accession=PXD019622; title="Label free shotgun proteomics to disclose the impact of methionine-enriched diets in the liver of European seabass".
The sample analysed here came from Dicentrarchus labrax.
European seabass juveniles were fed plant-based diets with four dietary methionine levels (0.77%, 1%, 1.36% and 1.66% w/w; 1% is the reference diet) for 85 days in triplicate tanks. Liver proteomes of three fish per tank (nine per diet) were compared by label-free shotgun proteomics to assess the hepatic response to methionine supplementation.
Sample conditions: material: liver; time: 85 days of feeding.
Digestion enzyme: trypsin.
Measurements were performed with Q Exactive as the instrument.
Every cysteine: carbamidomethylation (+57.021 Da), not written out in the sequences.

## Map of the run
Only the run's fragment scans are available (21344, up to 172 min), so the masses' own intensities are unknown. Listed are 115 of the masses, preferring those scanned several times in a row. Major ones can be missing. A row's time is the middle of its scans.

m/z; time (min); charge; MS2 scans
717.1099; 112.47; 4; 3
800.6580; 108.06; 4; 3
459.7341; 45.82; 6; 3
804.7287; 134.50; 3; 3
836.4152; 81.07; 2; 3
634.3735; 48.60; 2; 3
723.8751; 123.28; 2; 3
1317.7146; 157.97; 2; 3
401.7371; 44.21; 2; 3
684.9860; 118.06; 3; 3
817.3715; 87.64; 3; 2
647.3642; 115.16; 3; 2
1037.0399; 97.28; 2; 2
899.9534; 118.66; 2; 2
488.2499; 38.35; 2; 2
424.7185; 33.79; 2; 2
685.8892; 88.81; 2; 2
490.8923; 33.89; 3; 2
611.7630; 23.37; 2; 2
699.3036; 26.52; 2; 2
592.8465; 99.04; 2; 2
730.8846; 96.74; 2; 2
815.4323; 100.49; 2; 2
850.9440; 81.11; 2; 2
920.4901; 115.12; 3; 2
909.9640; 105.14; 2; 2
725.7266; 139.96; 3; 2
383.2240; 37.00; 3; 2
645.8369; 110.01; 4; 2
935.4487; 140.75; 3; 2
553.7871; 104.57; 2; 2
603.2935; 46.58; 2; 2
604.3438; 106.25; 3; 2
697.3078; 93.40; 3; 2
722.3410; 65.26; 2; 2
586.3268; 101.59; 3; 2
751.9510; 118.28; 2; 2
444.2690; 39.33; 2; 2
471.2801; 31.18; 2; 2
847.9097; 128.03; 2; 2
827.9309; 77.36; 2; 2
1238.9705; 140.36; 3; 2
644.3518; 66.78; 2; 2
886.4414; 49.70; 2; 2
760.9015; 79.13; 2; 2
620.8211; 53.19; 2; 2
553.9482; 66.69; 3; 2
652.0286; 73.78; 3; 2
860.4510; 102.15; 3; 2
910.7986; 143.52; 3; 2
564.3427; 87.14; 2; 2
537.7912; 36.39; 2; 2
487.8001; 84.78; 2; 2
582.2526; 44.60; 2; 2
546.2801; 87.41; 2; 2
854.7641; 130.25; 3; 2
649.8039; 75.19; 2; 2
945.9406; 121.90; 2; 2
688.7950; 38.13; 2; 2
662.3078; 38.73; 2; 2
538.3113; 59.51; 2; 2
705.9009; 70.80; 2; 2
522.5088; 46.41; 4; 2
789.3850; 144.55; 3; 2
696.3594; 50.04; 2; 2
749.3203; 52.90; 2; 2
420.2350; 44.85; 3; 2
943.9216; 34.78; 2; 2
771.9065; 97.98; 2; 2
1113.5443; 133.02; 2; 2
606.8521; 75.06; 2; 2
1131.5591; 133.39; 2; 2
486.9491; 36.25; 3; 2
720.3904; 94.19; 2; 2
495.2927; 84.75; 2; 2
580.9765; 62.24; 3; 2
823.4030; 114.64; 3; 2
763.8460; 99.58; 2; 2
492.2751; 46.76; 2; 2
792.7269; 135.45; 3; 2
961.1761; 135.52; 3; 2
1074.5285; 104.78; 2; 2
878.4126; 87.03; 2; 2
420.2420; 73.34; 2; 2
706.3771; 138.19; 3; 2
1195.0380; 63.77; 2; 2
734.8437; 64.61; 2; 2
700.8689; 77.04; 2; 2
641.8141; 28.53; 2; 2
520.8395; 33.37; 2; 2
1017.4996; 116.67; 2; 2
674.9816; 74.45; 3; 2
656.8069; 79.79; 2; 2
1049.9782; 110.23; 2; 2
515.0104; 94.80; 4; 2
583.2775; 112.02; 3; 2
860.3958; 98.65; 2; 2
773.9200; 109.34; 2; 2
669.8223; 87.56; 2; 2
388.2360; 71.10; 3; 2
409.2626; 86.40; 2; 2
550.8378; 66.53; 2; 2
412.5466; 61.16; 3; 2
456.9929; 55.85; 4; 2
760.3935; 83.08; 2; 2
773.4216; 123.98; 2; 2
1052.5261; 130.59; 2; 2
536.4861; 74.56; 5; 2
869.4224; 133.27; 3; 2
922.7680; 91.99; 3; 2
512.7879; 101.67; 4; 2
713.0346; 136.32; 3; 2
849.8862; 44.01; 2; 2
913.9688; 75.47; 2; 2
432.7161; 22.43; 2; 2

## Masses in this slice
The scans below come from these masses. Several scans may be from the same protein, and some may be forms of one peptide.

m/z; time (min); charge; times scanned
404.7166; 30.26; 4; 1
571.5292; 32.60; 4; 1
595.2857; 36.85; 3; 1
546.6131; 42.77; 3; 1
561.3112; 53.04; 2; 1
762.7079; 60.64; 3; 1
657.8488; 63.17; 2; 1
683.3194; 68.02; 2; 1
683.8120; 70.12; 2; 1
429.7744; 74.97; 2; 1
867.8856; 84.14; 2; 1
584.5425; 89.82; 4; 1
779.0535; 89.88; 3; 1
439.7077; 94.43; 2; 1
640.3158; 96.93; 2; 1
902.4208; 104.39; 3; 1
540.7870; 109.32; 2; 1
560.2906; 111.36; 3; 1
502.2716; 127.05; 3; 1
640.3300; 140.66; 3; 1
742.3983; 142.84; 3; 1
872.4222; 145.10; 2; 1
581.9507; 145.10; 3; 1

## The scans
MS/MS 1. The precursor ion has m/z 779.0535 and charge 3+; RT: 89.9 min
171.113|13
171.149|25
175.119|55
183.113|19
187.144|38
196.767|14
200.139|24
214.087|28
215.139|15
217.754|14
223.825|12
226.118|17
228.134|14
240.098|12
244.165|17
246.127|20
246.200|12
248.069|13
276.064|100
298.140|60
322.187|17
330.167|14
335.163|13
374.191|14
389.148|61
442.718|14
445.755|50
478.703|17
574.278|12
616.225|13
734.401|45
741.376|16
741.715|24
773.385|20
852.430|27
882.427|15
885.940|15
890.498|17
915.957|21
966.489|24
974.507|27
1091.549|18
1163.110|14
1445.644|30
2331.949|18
Fragment matches: 175.119 -> y1 +R, 734.401 -> y6, 890.498 -> y7 +R, 445.755 -> y7^2, 276.064 -> b2 +DC, 389.148 -> b3 +I, 1445.644 -> b12, 915.957 -> y15-NH3^2, 248.069 -> a2
Possible peptides:
1. DCIVQLCTSRPDRPMAFLR [very likely, 90%]

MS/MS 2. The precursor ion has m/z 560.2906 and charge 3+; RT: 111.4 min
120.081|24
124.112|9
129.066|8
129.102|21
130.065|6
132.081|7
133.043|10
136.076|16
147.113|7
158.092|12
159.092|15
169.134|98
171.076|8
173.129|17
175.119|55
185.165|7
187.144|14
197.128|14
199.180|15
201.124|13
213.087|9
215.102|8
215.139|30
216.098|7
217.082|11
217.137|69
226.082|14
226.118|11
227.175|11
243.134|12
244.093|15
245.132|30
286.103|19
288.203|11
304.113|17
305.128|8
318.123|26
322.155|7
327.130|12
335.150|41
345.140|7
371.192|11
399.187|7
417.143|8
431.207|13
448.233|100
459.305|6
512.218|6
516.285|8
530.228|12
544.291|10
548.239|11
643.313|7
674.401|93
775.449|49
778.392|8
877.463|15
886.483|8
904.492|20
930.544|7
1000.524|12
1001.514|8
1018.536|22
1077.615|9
Fragment matches: 175.119 -> y1 +R, 335.150 -> y2 +C, 448.233 -> y3 +L, 674.401 -> y5 +IL, 775.449 -> y6 +T, 904.492 -> y7 +E, 1018.536 -> y8 +N, 245.132 -> b2 +LM, 548.239 -> b5 +TDS, 158.092 -> y1-NH3, 318.123 -> y2-NH3, 431.207 -> y3-NH3, 544.291 -> y4-NH3, 886.483 -> y7-H2O, 1000.524 -> y8-H2O, 1001.514 -> y8-NH3, 530.228 -> b5-H2O, 643.313 -> b6-H2O, 217.137 -> a2, 173.129 -> int(SI-CO), 187.144 -> int(TI-CO), 197.128 -> int(TI-H2O), 199.180 -> int(IL-CO), 201.124 -> int(SI), 215.139 -> int(TI), 216.098 -> int(NE-CO), 217.082 -> int(TD), 226.082 -> int(NE-H2O), 227.175 -> int(IL), 244.093 -> int(NE), 286.103 -> int(TDS-H2O), 304.113 -> int(TDS), 327.130 -> int(NET-H2O), 345.140 -> int(NET), 133.043 -> immonium C(cam)
Possible peptides:
1. LMTDSINETILLCR [near certain, 99%]

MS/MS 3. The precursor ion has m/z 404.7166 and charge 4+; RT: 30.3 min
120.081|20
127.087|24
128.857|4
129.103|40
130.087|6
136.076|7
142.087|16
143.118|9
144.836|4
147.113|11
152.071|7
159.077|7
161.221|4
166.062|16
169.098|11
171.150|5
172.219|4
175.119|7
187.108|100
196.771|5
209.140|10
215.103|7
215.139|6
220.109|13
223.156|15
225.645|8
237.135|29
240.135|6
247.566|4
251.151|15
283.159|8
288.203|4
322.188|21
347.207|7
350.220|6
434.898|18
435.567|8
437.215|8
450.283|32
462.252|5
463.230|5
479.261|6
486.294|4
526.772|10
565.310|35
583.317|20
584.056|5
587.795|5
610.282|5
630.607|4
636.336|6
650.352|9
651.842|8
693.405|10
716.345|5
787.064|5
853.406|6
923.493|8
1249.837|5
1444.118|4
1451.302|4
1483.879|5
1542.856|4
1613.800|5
Fragment matches: 147.113 -> y1 +K, 450.283 -> y3 +FR, 225.645 -> y3^2, 565.310 -> y4 +D, 283.159 -> y4^2, 693.405 -> y5 +K, 347.207 -> y5^2, 923.493 -> y7 +TE, 462.252 -> y7^2, 526.772 -> y8^2 +E, 583.317 -> y9^2 +I, 651.842 -> y10^2 +H, 434.898 -> y10^3, 215.103 -> b2 +DV, 129.103 -> y1-H2O, 130.087 -> y1-NH3, 187.108 -> a2, 209.140 -> int(VH-CO), 223.156 -> int(HI-CO), 237.135 -> int(VH), 251.151 -> int(HI), 350.220 -> int(VHI), 479.261 -> int(VHIE), 120.081 -> immonium F
Possible peptides:
1. DVVHIETEKDFRK [near certain, 99%]

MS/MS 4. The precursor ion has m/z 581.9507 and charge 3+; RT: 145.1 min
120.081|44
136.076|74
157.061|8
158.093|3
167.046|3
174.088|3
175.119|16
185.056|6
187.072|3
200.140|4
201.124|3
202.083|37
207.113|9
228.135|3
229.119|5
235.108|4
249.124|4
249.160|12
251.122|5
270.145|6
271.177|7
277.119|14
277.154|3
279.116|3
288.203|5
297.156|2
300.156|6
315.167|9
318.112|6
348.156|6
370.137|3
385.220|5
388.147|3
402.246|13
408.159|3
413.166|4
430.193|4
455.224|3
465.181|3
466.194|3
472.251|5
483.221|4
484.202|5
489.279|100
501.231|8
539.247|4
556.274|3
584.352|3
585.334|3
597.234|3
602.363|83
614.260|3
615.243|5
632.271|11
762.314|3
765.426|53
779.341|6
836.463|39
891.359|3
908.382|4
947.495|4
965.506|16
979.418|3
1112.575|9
Fragment matches: 175.119 -> y1 +R, 288.203 -> y2 +L, 402.246 -> y3 +N, 202.083 -> b2 +SN, 315.167 -> b3 +I, 430.193 -> b4 +D, 158.093 -> y1-NH3, 271.177 -> y2-NH3, 385.220 -> y3-NH3, 185.056 -> b2-NH3, 297.156 -> b3-H2O, 413.166 -> b4-NH3, 174.088 -> a2, 348.156 -> int(FEA), 408.159 -> int(MFE), 120.081 -> immonium F, 136.076 -> immonium Y
Possible peptides:
1. SNIDSMFEAYIANLR [very likely, 90%]

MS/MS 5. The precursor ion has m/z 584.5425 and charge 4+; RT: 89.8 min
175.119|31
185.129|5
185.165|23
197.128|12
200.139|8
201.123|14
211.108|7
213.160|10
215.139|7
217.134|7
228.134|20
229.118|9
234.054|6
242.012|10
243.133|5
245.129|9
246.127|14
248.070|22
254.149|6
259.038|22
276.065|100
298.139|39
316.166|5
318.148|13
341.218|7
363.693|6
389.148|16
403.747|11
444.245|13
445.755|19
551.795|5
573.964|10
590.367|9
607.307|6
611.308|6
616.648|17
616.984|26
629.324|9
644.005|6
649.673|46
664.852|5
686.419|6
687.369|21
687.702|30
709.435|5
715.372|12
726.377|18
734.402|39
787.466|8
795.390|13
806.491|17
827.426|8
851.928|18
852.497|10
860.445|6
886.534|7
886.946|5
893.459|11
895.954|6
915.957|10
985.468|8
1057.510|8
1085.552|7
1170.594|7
The same neutral mass as scan 1, at another charge and at about the same time. Shared peaks include that scan's b2, b3, y1, y6 and y7^2.
Fragment matches: 175.119 -> y1 +R, 734.402 -> y6, 445.755 -> y7^2 +R, 551.795 -> y9^2 +PD, 860.445 -> y14^2, 573.964 -> y14^3, 616.648 -> y15^3 +Q, 649.673 -> y16^3 +V, 687.369 -> y17^3 +I, 276.065 -> b2 +DC, 389.148 -> b3 +I, 1085.552 -> y9-NH3, 664.852 -> y11-NH3^2, 715.372 -> y12-NH3^2, 795.390 -> y13-NH3^2, 851.928 -> y14-NH3^2, 915.957 -> y15-NH3^2, 248.070 -> a2, 185.165 -> int(IV-CO), 200.139 -> int(VQ-CO), 213.160 -> int(IV), 228.134 -> int(VQ), 341.218 -> int(IVQ), 616.984 -> y15^3 isotope, 687.702 -> y17^3 isotope
Possible peptides:
1. DCIVQLCTSRPDRPMAFLR [very likely, 90%]

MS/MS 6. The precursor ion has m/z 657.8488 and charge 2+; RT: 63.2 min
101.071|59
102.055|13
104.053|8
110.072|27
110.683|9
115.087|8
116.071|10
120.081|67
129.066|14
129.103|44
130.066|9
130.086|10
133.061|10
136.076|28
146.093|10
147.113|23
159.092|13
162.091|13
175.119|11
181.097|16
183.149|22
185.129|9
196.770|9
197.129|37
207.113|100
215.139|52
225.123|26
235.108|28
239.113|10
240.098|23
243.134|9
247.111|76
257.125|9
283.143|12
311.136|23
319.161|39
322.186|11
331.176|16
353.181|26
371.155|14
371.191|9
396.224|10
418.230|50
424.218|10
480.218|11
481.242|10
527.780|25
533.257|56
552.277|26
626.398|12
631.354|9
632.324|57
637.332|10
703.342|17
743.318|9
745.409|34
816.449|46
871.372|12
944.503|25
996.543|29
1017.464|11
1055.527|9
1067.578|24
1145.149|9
Fragment matches: 147.113 -> y1 +K, 319.161 -> y3 +GD, 418.230 -> y4 +V, 533.257 -> y5 +D, 632.324 -> y6 +V, 745.409 -> y7 +L, 816.449 -> y8 +A, 944.503 -> y9 +Q, 243.134 -> b2 +EI, 371.191 -> b3 +Q, 996.543 -> b9, 129.103 -> y1-H2O, 130.086 -> y1-NH3, 1055.527 -> y10-NH3, 527.780 -> y10-H2O^2, 225.123 -> b2-H2O, 353.181 -> b3-H2O, 481.242 -> b4-H2O, 552.277 -> b5-H2O, 102.055 -> a1, 215.139 -> a2, 101.071 -> immonium Q
Possible peptides:
1. EIQQALVDVGDK [near certain, 99%]

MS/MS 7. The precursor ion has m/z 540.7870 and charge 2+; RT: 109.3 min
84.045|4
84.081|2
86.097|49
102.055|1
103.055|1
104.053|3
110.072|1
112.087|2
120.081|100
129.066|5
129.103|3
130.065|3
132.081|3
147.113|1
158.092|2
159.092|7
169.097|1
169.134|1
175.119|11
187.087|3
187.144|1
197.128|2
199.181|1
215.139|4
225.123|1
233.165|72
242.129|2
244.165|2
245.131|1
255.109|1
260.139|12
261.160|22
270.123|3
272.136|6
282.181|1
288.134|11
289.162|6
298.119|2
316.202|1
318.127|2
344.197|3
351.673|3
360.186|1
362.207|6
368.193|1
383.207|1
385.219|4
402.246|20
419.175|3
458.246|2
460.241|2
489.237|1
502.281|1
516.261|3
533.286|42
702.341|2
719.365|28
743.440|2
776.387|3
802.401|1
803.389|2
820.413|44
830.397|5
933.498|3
Fragment matches: 175.119 -> y1 +R, 289.162 -> y2 +N, 402.246 -> y3 +L, 533.286 -> y4 +M, 719.365 -> y5 +W, 360.186 -> y5^2, 820.413 -> y6 +T, 933.498 -> y7 +L, 261.160 -> b2 +FL, 362.207 -> b3 +T, 158.092 -> y1-NH3, 272.136 -> y2-NH3, 385.219 -> y3-NH3, 516.261 -> y4-NH3, 702.341 -> y5-NH3, 351.673 -> y5-NH3^2, 802.401 -> y6-H2O, 803.389 -> y6-NH3, 458.246 -> y7-H2O^2, 344.197 -> b3-H2O, 233.165 -> a2, 187.144 -> int(LT-CO), 197.128 -> int(LT-H2O), 215.139 -> int(LT), 245.131 -> int(ML), 260.139 -> int(TW-CO), 270.123 -> int(TW-H2O), 288.134 -> int(TW), 318.127 -> int(WM), 419.175 -> int(TWM), 86.097 -> immonium L/I, 104.053 -> immonium M, 112.087 -> immonium R-NH3, 120.081 -> immonium F, 159.092 -> immonium W
Possible peptides:
1. FLTWMLNR [near certain, 99%]

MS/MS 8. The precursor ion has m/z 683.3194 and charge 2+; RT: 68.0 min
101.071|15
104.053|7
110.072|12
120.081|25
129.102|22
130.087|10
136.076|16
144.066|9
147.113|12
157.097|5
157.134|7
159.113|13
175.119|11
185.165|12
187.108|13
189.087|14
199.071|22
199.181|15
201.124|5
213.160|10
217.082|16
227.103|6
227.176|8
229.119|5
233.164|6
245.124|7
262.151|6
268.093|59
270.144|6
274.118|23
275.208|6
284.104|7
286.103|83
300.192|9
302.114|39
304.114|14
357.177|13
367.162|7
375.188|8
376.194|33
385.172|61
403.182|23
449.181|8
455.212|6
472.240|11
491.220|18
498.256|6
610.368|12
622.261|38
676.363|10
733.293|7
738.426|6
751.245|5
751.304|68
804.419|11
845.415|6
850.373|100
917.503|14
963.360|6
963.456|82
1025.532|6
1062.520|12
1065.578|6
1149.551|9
Fragment matches: 175.119 -> y1 +R, 262.151 -> y2 +S, 376.194 -> y3 +N, 491.220 -> y4 +D, 622.261 -> y5 +M, 751.304 -> y6 +E, 850.373 -> y7 +V, 963.456 -> y8 +I, 1062.520 -> y9 +V, 1149.551 -> y10 +S, 217.082 -> b2 +DT, 304.114 -> b3 +S, 403.182 -> b4 +V, 245.124 -> y2-NH3, 733.293 -> y6-H2O, 199.071 -> b2-H2O, 286.103 -> b3-H2O, 385.172 -> b4-H2O, 498.256 -> b5-H2O, 189.087 -> a2, 375.188 -> a4, 159.113 -> int(SV-CO), 185.165 -> int(VI-CO), 187.108 -> int(SV), 201.124 -> int(VE-CO), 213.160 -> int(VI), 229.119 -> int(VE), 300.192 -> int(SVI), 104.053 -> immonium M
Possible peptides:
1. DTSVIVEMDNSR [near certain, 99%]

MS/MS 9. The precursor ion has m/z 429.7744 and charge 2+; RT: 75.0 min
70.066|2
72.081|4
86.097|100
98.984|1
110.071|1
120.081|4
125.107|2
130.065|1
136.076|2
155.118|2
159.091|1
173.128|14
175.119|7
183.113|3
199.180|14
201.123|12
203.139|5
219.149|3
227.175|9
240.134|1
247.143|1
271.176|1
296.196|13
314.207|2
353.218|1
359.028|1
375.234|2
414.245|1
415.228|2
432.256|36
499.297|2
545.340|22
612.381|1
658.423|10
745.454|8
Fragment matches: 175.119 -> y1 +R, 375.234 -> y3 +SI, 432.256 -> y4 +G, 545.340 -> y5 +I, 658.423 -> y6 +L, 745.454 -> y7 +S, 201.123 -> b2 +LS, 314.207 -> b3 +L, 271.176 -> y2-NH3, 414.245 -> y4-H2O, 415.228 -> y4-NH3, 183.113 -> b2-H2O, 296.196 -> b3-H2O, 173.128 -> a2, 199.180 -> int(LI-CO), 227.175 -> int(LI), 86.097 -> immonium L/I
Possible peptides:
1. LSLIGSIR [near certain, 99%]

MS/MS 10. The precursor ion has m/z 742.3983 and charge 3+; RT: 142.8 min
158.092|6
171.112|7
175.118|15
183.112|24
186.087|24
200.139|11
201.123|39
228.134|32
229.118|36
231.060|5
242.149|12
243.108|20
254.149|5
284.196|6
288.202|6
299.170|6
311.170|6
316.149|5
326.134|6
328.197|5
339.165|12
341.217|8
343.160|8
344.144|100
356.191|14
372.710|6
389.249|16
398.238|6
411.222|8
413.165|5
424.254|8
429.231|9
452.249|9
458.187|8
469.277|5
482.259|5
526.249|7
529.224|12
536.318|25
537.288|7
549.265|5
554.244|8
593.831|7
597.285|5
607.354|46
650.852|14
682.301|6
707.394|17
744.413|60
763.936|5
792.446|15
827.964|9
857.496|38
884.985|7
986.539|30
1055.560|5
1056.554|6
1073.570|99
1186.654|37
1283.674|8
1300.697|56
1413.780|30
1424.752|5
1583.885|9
Fragment matches: 175.118 -> y1 +R, 288.202 -> y2 +L, 389.249 -> y3 +T, 536.318 -> y4 +F, 607.354 -> y5 +A, 744.413 -> y6 +H, 372.710 -> y6^2, 857.496 -> y7 +L, 986.539 -> y8 +E, 1073.570 -> y9 +S, 537.288 -> y9^2, 1186.654 -> y10 +L, 593.831 -> y10^2, 1300.697 -> y11 +N, 650.852 -> y11^2, 1413.780 -> y12 +L, 707.394 -> y12^2, 763.936 -> y13^2 +L, 1583.885 -> y14 +G, 792.446 -> y14^2, 827.964 -> y15^2 +A, 884.985 -> y16^2 +N, 1056.554 -> y19^2 +DDL, 229.118 -> b2 +ID, 344.144 -> b3 +D, 158.092 -> y1-NH3, 1055.560 -> y9-H2O, 1283.674 -> y11-NH3, 326.134 -> b3-H2O, 554.244 -> b5-NH3, 682.301 -> b7-NH3, 201.123 -> a2, 316.149 -> a3, 171.112 -> int(GL), 186.087 -> int(NA), 200.139 -> int(LN-CO), 228.134 -> int(LN), 231.060 -> int(DD), 242.149 -> int(AGL), 243.108 -> int(NAG), 284.196 -> int(GLL), 299.170 -> int(LNA), 341.217 -> int(LLN), 343.160 -> int(DLN), 356.191 -> int(LNAG), 398.238 -> int(GLLN), 458.187 -> int(DDLN)
Possible peptides:
1. IDDLNAGLLNLSELHAFTLR [very likely, 90%]

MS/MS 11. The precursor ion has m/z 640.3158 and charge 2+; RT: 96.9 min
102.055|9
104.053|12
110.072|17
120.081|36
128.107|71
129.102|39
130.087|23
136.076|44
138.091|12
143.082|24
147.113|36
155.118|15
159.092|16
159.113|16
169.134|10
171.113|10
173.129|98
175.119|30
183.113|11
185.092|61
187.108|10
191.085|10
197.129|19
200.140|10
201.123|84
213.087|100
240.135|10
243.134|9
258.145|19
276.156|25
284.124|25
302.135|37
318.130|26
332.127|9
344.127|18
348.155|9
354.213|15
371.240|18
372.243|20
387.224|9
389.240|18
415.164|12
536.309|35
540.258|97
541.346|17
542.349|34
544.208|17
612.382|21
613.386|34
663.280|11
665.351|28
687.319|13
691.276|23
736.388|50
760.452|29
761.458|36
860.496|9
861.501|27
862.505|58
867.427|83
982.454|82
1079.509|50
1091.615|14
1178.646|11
Fragment matches: 147.113 -> y1 +K, 276.156 -> y2 +E, 389.240 -> y3 +L, 536.309 -> y4 +F, 665.351 -> y5 +E, 736.388 -> y6 +A, 867.427 -> y7 +M, 982.454 -> y8 +D, 1079.509 -> y9 +P, 540.258 -> y9^2, 201.123 -> b2 +VT, 129.102 -> y1-H2O, 130.087 -> y1-NH3, 258.145 -> y2-H2O, 183.113 -> b2-H2O, 173.129 -> a2, 185.092 -> int(PD-CO), 213.087 -> int(PD), 243.134 -> int(LE), 332.127 -> int(MAE), 344.127 -> int(PDM), 348.155 -> int(AEF), 415.164 -> int(PDMA), 544.208 -> int(PDMAE), 691.276 -> int(PDMAEF), 102.055 -> immonium E, 104.053 -> immonium M, 120.081 -> immonium F
Possible peptides:
1. VTPDMAEFLEK [near certain, 99%]

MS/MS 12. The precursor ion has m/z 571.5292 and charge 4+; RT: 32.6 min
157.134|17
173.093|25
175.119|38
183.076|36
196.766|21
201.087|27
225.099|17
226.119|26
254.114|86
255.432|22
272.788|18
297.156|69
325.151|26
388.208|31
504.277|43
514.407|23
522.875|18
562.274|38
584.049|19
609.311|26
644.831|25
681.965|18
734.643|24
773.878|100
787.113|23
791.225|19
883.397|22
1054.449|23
Fragment matches: 175.119 -> y1 +R, 504.277 -> y4 +TVE, 388.208 -> y6^2 +RD, 609.311 -> y10^2, 644.831 -> y11^2 +A, 773.878 -> y14^2 +GNS, 201.087 -> b2 +EA, 183.076 -> b2-H2O, 254.114 -> b3-H2O, 325.151 -> b4-H2O, 173.093 -> a2, 225.099 -> int(SH)
Possible peptides:
1. EAAALGSHGNSAVEVDRDTVER [very likely, 90%]

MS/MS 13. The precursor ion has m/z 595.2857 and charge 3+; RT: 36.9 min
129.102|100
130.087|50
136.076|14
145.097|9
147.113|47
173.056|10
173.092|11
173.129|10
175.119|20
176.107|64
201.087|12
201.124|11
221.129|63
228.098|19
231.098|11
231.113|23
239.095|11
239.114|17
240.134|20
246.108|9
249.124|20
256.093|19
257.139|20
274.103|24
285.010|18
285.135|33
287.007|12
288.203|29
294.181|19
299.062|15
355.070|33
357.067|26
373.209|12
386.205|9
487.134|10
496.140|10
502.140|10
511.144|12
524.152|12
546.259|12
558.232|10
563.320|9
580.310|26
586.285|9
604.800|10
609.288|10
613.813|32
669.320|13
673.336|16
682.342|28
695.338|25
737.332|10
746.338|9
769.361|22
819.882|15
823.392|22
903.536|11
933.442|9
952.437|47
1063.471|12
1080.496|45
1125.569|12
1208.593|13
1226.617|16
Fragment matches: 147.113 -> y1 +K, 294.181 -> y2 +F, 563.320 -> y5 +PAT, 1125.569 -> y9, 1226.617 -> y10 +T, 613.813 -> y10^2, 682.342 -> y11^2 +H, 173.056 -> b2 +DG, 274.103 -> b3 +T, 558.232 -> b5 +FH, 129.102 -> y1-H2O, 130.087 -> y1-NH3, 673.336 -> y11-H2O^2, 256.093 -> b3-H2O, 246.108 -> a3, 136.076 -> immonium Y
Possible peptides:
1. DGTFHTEYNRPATFK [near certain, 99%]

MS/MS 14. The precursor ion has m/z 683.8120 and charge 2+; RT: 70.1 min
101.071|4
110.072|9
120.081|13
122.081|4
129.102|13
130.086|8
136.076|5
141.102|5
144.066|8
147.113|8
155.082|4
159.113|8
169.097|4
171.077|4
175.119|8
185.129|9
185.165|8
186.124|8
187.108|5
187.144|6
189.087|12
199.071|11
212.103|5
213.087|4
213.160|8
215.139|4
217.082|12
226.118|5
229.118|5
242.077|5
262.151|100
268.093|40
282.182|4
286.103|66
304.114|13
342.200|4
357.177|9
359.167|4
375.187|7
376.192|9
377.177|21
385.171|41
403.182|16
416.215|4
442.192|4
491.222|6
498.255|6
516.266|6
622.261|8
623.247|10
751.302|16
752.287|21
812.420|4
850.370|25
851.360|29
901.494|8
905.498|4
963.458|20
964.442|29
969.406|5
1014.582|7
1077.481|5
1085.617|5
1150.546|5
Relative to scan 8, this peptide measures about 0.99 Da heavier. Shared peaks include that scan's b2, b3, b4, y1 and y2. Moved by the same mass: that scan's y3 to 377.177, y5 to 623.247, y6 to 752.287, y7 to 851.360, y8 to 964.442.
Fragment matches: 175.119 -> y1 +R, 262.151 -> y2 +S, 377.177 -> y3 +N[+0.9840], 623.247 -> y5 +MD, 752.287 -> y6 +E, 851.360 -> y7 +V, 964.442 -> y8 +I, 1150.546 -> y10 +SV, 217.082 -> b2 +DT, 304.114 -> b3 +S, 403.182 -> b4 +V, 516.266 -> b5 +I, 359.167 -> y3-H2O, 199.071 -> b2-H2O, 286.103 -> b3-H2O, 385.171 -> b4-H2O, 498.255 -> b5-H2O, 189.087 -> a2, 375.187 -> a4, 159.113 -> int(SV-CO), 169.097 -> int(SV-H2O), 185.165 -> int(VI-CO), 187.108 -> int(SV), 213.160 -> int(VI), 229.118 -> int(VE), 342.200 -> int(IVE)
Possible peptides:
1. DTSVIVEMDN[+0.9840]SR [very likely, 95%]

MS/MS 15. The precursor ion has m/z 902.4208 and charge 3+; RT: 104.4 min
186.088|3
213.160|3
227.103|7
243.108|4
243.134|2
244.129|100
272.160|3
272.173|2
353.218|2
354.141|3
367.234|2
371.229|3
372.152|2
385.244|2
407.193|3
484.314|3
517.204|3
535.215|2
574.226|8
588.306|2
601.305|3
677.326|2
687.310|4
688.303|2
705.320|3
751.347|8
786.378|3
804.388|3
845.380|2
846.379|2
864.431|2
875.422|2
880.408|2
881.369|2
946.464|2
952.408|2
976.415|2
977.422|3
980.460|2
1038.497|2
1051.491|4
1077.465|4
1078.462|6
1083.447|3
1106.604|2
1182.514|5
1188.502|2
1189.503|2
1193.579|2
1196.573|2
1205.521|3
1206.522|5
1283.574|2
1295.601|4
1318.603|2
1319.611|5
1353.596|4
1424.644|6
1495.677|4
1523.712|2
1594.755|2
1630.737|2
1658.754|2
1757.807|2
Fragment matches: 244.129 -> y2 +PQ, 407.193 -> y3 +Y, 372.152 -> b4, 535.215 -> b5 +Y, 705.320 -> b7 +GL, 804.388 -> b8 +V, 875.422 -> b9 +A, 946.464 -> b10 +A, 227.103 -> y2-NH3, 354.141 -> b4-H2O, 517.204 -> b5-H2O, 574.226 -> b6-H2O, 687.310 -> b7-H2O, 786.378 -> b8-H2O, 677.326 -> a7, 186.088 -> int(GQ), 213.160 -> int(LV), 243.108 -> int(GGQ), 243.134 -> int(IE)
Possible peptides:
1. EGGQYGLVAACAAGGQGHAMVIEAYPQ [very likely, 90%]

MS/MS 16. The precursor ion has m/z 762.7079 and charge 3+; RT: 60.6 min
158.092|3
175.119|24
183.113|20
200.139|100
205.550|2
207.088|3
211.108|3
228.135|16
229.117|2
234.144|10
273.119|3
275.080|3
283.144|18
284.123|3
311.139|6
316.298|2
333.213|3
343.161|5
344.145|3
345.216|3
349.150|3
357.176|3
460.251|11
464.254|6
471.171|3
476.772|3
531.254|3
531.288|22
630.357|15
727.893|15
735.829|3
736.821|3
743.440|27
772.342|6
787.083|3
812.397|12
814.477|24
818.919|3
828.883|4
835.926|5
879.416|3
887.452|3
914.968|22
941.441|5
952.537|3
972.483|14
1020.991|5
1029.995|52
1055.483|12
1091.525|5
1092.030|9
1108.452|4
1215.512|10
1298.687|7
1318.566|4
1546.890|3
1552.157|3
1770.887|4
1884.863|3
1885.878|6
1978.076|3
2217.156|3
Fragment matches: 175.119 -> y1 +R, 460.251 -> y4 +GID, 531.288 -> y5 +A, 630.357 -> y6 +V, 743.440 -> y7 +L, 814.477 -> y8 +A, 1298.687 -> y12, 727.893 -> y13^2 +R, 835.926 -> y15^2 +TD, 914.968 -> y17^2 +GT, 972.483 -> y18^2 +D, 1029.995 -> y19^2 +D, 228.135 -> b2 +NI, 343.161 -> b3 +D, 736.821 -> b13^2, 772.342 -> b14^2 +A, 828.883 -> b15^2 +L, 158.092 -> y1-NH3, 273.119 -> y2-NH3, 1020.991 -> y19-H2O^2, 211.108 -> b2-NH3, 200.139 -> a2, 229.117 -> int(ID), 344.145 -> int(IDD), 357.176 -> int(AGID)
Possible peptides:
1. NIDDGTTDRPYSHALVAGIDR [near certain, 99%]

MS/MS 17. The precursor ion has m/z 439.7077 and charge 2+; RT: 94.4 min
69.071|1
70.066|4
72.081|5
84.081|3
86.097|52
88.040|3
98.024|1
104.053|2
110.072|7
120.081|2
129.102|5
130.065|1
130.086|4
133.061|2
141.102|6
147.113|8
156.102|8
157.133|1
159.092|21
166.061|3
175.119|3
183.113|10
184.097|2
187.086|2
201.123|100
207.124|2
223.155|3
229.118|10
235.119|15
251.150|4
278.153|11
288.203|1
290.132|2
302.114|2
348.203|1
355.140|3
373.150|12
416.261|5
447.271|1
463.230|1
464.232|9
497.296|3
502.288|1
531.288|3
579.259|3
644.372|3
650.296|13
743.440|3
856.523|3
Fragment matches: 147.113 -> y1 +K, 278.153 -> y2 +M, 464.232 -> y3 +W, 579.259 -> y4 +D, 290.132 -> y4^2, 650.296 -> y5 +A, 229.118 -> b2 +DI, 129.102 -> y1-H2O, 130.086 -> y1-NH3, 88.040 -> a1, 201.123 -> a2, 302.114 -> int(DW), 373.150 -> int(ADW), 84.081 -> immonium K-NH3, 86.097 -> immonium L/I, 104.053 -> immonium M, 159.092 -> immonium W
Possible peptides:
1. DIADWMK [near certain, 99%]
Probable co-eluting peptide: LDPHLVLDQLR (3+, m/z 440.25): 175.119 -> y1, 288.203 -> y2, 416.261 -> y3, 463.230 -> b4, 531.288 -> y4, 644.372 -> y5, 743.440 -> y6, 856.523 -> y7

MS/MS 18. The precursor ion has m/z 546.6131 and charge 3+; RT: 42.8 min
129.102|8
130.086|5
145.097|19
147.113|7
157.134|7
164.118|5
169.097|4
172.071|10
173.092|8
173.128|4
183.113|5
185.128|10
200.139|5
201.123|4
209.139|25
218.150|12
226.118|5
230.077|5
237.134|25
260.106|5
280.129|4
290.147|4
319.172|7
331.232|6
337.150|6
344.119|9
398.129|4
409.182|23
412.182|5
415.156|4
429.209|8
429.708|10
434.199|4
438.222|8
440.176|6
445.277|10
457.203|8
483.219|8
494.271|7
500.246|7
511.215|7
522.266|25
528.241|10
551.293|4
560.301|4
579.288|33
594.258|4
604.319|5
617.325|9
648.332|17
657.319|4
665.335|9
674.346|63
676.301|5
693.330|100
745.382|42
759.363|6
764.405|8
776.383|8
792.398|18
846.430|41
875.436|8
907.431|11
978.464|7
Fragment matches: 147.113 -> y1 +K, 218.150 -> y2 +A, 331.232 -> y3 +I, 445.277 -> y4 +N, 560.301 -> y5 +D, 617.325 -> y6 +G, 674.346 -> y7 +G, 745.382 -> y8 +A, 846.430 -> y9 +T, 237.134 -> b2 +HV, 409.182 -> b4 +GD, 522.266 -> b5 +L, 579.288 -> b6 +G, 290.147 -> b6^2, 693.330 -> b7 +N, 792.398 -> b8 +V, 129.102 -> y1-H2O, 130.086 -> y1-NH3, 200.139 -> y2-H2O, 201.123 -> y2-NH3, 657.319 -> y7-NH3, 676.301 -> b7-NH3, 875.436 -> b9-H2O, 438.222 -> b9-H2O^2, 209.139 -> a2, 494.271 -> a5, 551.293 -> a6, 665.335 -> a7, 764.405 -> a8, 145.097 -> int(TA-CO), 172.071 -> int(GN), 173.092 -> int(TA), 230.077 -> int(DN), 344.119 -> int(GGDN)
Possible peptides:
1. HVGDLGNVTAGGDNIAK [near certain, 99%]
Probable co-eluting peptide: IAMQTLDSGR (2+, m/z 546.28): 185.128 -> b2, 319.172 -> y3, 434.199 -> y4, 648.332 -> y6, 776.383 -> y7, 907.431 -> y8, 978.464 -> y9

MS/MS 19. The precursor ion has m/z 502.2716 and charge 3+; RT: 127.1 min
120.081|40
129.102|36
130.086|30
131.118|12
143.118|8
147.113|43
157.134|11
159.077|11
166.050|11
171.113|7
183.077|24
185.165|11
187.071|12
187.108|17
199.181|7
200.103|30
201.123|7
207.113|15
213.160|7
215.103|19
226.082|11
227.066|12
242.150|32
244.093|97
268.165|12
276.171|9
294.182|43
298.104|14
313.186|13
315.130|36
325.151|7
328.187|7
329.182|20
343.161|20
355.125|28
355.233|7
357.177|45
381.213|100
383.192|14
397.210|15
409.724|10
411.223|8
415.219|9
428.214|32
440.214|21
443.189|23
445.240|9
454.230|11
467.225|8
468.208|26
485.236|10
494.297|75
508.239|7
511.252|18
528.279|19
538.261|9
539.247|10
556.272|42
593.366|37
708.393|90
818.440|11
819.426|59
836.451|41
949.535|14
Fragment matches: 147.113 -> y1 +K, 294.182 -> y2 +F, 381.213 -> y3 +S, 494.297 -> y4 +I, 593.366 -> y5 +V, 708.393 -> y6 +D, 836.451 -> y7 +Q, 949.535 -> y8 +L, 200.103 -> b2 +AQ, 315.130 -> b3 +D, 443.189 -> b5 +AG, 556.272 -> b6 +L, 129.102 -> y1-H2O, 130.086 -> y1-NH3, 276.171 -> y2-H2O, 818.440 -> y7-H2O, 819.426 -> y7-NH3, 409.724 -> y7-H2O^2, 183.077 -> b2-NH3, 298.104 -> b3-NH3, 538.261 -> b6-H2O, 539.247 -> b6-NH3, 528.279 -> a6, 143.118 -> int(GL-CO), 159.077 -> int(DA-CO), 171.113 -> int(GL), 185.165 -> int(VI-CO), 187.071 -> int(DA), 187.108 -> int(DV-CO), 201.123 -> int(IS), 213.160 -> int(VI), 215.103 -> int(DV), 242.150 -> int(LQ), 244.093 -> int(QD), 328.187 -> int(DVI), 343.161 -> int(QDV), 355.233 -> int(LLQ), 357.177 -> int(LQD), 415.219 -> int(DVIS), 120.081 -> immonium F
Possible peptides:
1. AQDAGLLQDVISFK [near certain, 99%]

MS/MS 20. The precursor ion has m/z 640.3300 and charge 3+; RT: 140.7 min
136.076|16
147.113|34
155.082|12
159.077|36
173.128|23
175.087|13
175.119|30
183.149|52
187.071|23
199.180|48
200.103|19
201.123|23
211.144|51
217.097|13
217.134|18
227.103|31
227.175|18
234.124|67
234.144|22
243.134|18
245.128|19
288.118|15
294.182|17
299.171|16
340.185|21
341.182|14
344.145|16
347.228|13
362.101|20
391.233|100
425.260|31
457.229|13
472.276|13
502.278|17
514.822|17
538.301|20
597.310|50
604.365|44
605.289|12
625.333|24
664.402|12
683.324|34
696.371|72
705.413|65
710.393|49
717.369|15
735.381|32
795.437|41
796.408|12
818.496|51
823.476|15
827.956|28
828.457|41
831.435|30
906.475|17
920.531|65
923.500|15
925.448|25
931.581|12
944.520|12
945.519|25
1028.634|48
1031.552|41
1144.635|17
Fragment matches: 147.113 -> y1 +K, 294.182 -> y2 +F, 391.233 -> y3 +P, 538.301 -> y4 +F, 625.333 -> y5 +S, 696.371 -> y6 +A, 795.437 -> y7 +V, 923.500 -> y8 +Q, 227.175 -> b2 +LL, 457.229 -> b4 +DD, 683.324 -> b6 +PE, 796.408 -> b7 +L, 925.448 -> b8 +E, 906.475 -> y8-NH3, 199.180 -> a2, 299.171 -> int(AQV), 340.185 -> int(PEL), 344.145 -> int(LDD)
Possible peptides:
1. LLDDPELEAQVASFPFK [near certain, 99%]

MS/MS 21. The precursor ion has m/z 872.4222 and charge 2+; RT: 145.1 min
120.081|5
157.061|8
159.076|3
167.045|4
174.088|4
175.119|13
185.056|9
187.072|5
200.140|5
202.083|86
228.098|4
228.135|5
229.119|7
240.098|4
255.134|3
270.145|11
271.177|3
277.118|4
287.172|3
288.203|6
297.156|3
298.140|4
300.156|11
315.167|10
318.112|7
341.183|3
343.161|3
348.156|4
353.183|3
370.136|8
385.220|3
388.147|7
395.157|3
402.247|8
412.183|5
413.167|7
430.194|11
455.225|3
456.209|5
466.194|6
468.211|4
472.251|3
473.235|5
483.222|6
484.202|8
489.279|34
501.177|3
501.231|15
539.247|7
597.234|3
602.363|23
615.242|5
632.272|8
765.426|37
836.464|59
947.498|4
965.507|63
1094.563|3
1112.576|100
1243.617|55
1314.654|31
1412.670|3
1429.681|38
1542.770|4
Same neutral mass as scan 4, in a different charge state and at about the same time. Recurring here: that scan's b2, b3, b4, y1, y2 and y3.
Fragment matches: 175.119 -> y1 +R, 288.203 -> y2 +L, 402.247 -> y3 +N, 1314.654 -> y11, 1429.681 -> y12 +D, 1542.770 -> y13 +I, 202.083 -> b2 +SN, 315.167 -> b3 +I, 430.194 -> b4 +D, 271.177 -> y2-NH3, 385.220 -> y3-NH3, 185.056 -> b2-NH3, 297.156 -> b3-H2O, 298.140 -> b3-NH3, 412.183 -> b4-H2O, 413.167 -> b4-NH3, 174.088 -> a2, 287.172 -> a3, 343.161 -> int(NID), 348.156 -> int(FEA), 120.081 -> immonium F
Possible peptides:
1. SNIDSMFEAYIANLR [very likely, 90%]

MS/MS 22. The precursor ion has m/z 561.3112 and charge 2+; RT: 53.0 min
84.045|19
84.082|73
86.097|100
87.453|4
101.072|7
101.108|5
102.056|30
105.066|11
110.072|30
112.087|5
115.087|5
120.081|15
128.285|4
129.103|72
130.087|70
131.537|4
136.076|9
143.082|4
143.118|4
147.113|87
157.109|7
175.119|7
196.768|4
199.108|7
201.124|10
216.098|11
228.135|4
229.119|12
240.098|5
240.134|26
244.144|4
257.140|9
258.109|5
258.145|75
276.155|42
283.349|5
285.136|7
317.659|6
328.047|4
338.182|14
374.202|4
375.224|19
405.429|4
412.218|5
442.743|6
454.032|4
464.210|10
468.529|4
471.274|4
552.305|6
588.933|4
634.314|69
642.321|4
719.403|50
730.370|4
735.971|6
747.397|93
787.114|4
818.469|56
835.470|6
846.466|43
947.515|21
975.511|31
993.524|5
Fragment matches: 147.113 -> y1 +K, 276.155 -> y2 +E, 375.224 -> y3 +V, 464.210 -> b3 +RFC, 634.314 -> b5 +LG, 317.659 -> b5^2, 747.397 -> b6 +I, 374.202 -> b6^2, 846.466 -> b7 +V, 975.511 -> b8 +E, 129.103 -> y1-H2O, 130.087 -> y1-NH3, 258.145 -> y2-H2O, 730.370 -> b6-NH3, 719.403 -> a6, 818.469 -> a7, 947.515 -> a8, 552.305 -> prec-H2O^2, 201.124 -> int(VE-CO), 229.119 -> int(VE), 84.045 -> immonium E-H2O, 84.082 -> immonium K-NH3, 86.097 -> immonium L/I, 101.108 -> immonium K, 102.056 -> immonium E, 112.087 -> immonium R-NH3, 120.081 -> immonium F
Possible peptides:
1. RFCLGIVEK [near certain, 99%]

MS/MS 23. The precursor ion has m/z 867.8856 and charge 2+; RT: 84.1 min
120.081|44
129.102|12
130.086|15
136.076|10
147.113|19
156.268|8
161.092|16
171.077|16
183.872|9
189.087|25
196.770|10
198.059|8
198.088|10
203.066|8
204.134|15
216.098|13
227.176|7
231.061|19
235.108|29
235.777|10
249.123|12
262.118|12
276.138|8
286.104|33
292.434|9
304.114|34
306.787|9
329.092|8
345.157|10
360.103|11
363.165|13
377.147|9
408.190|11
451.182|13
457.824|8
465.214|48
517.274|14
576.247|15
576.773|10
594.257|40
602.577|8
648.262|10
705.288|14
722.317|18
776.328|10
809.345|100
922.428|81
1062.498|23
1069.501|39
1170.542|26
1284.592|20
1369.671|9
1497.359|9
Fragment matches: 147.113 -> y1 +K, 408.190 -> y3 +CT, 465.214 -> y4 +G, 594.257 -> y5 +E, 722.317 -> y6 +Q, 809.345 -> y7 +S, 922.428 -> y8 +L, 1069.501 -> y9 +F, 1170.542 -> y10 +T, 1284.592 -> y11 +N, 189.087 -> b2 +TS, 304.114 -> b3 +D, 451.182 -> b4 +F, 129.102 -> y1-H2O, 130.086 -> y1-NH3, 576.247 -> y5-H2O, 705.288 -> y6-NH3, 576.773 -> y10-H2O^2, 171.077 -> b2-H2O, 286.104 -> b3-H2O, 648.262 -> b6-H2O, 161.092 -> a2, 198.088 -> int(NT-H2O), 203.066 -> int(SD), 216.098 -> int(NT), 249.123 -> int(TF), 262.118 -> int(FN), 345.157 -> int(FNT-H2O), 363.165 -> int(FNT), 377.147 -> int(DFN), 120.081 -> immonium F
Possible peptides:
1. TSDFNTFLSQEGCTK [near certain, 99%]

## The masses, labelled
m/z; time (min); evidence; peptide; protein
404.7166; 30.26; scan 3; DVVHIETEKDFRK; pdia5
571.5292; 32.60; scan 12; EAAALGSHGNSAVEVDRDTVER; atp6v1g1
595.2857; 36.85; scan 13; DGTFHTEYNRPATFK; pdia5
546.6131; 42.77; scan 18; HVGDLGNVTAGGDNIAK; sod1
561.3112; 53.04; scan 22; RFCLGIVEK; pmm2
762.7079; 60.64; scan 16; NIDDGTTDRPYSHALVAGIDR; rpl27
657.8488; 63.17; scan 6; EIQQALVDVGDK; ufsp2
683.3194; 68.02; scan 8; DTSVIVEMDNSR; Type II keratin E3 (E6ZFH2)
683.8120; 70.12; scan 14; DTSVIVEMDN[+0.9840]SR; Type II keratin E3 (E6ZFH2)
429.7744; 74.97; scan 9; LSLIGSIR; hadhb
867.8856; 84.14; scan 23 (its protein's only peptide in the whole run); TSDFNTFLSQEGCTK; chordc1b (rests on one peptide)
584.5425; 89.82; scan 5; DCIVQLCTSRPDRPMAFLR; cAMP-dependent protein kinase type I-alpha regulatory subunit (A0A8C4NPW5)
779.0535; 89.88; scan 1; DCIVQLCTSRPDRPMAFLR; cAMP-dependent protein kinase type I-alpha regulatory subunit (A0A8C4NPW5)
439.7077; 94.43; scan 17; DIADWMK; pdia5
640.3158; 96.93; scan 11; VTPDMAEFLEK; pmm2
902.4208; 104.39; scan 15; EGGQYGLVAACAAGGQGHAMVIEAYPQ; hadhb
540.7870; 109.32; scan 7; FLTWMLNR; nars1
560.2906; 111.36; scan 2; LMTDSINETILLCR; nars1
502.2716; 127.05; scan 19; AQDAGLLQDVISFK; hadhb
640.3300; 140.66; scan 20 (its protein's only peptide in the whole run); LLDDPELEAQVASFPFK; serpinf2a (rests on one peptide)
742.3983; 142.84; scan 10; IDDLNAGLLNLSELHAFTLR; MN-Alpha2 (A0A1L6V006)
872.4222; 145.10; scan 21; SNIDSMFEAYIANLR; Type II keratin E3 (E6ZFH2)
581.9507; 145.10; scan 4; SNIDSMFEAYIANLR; Type II keratin E3 (E6ZFH2)

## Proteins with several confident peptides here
- Scans 2 and 7: 2 peptides of Asparagine--tRNA ligase, cytoplasmic (nars1, A0A8P4FX03). These scans cover residues 437-450 and 534-541 of its 559 residues.
- Scans 3, 13 and 17: 3 peptides of Protein disulfide-isomerase A5 (pdia5, A0A8C4E663). These scans cover residues 123-137, 160-172 and 259-265 of its 528 residues.
- Scans 4, 8, 14 and 21: 2 peptides of Type II keratin E3 (E3, E6ZFH2). These scans cover residues 141-155 and 248-259 of its 480 residues.
- Scans 9, 15 and 19: 3 peptides of Trifunctional enzyme subunit beta, mitochondrial (hadhb, A0A8C4DLP6). These scans cover residues 199-206, 258-271 and 451-477 of its 477 residues.
- Scans 11 and 22: 2 peptides of Phosphomannomutase (pmm2, A0A8P4K2Y2). These scans cover residues 27-37 and 193-201 of its 250 residues.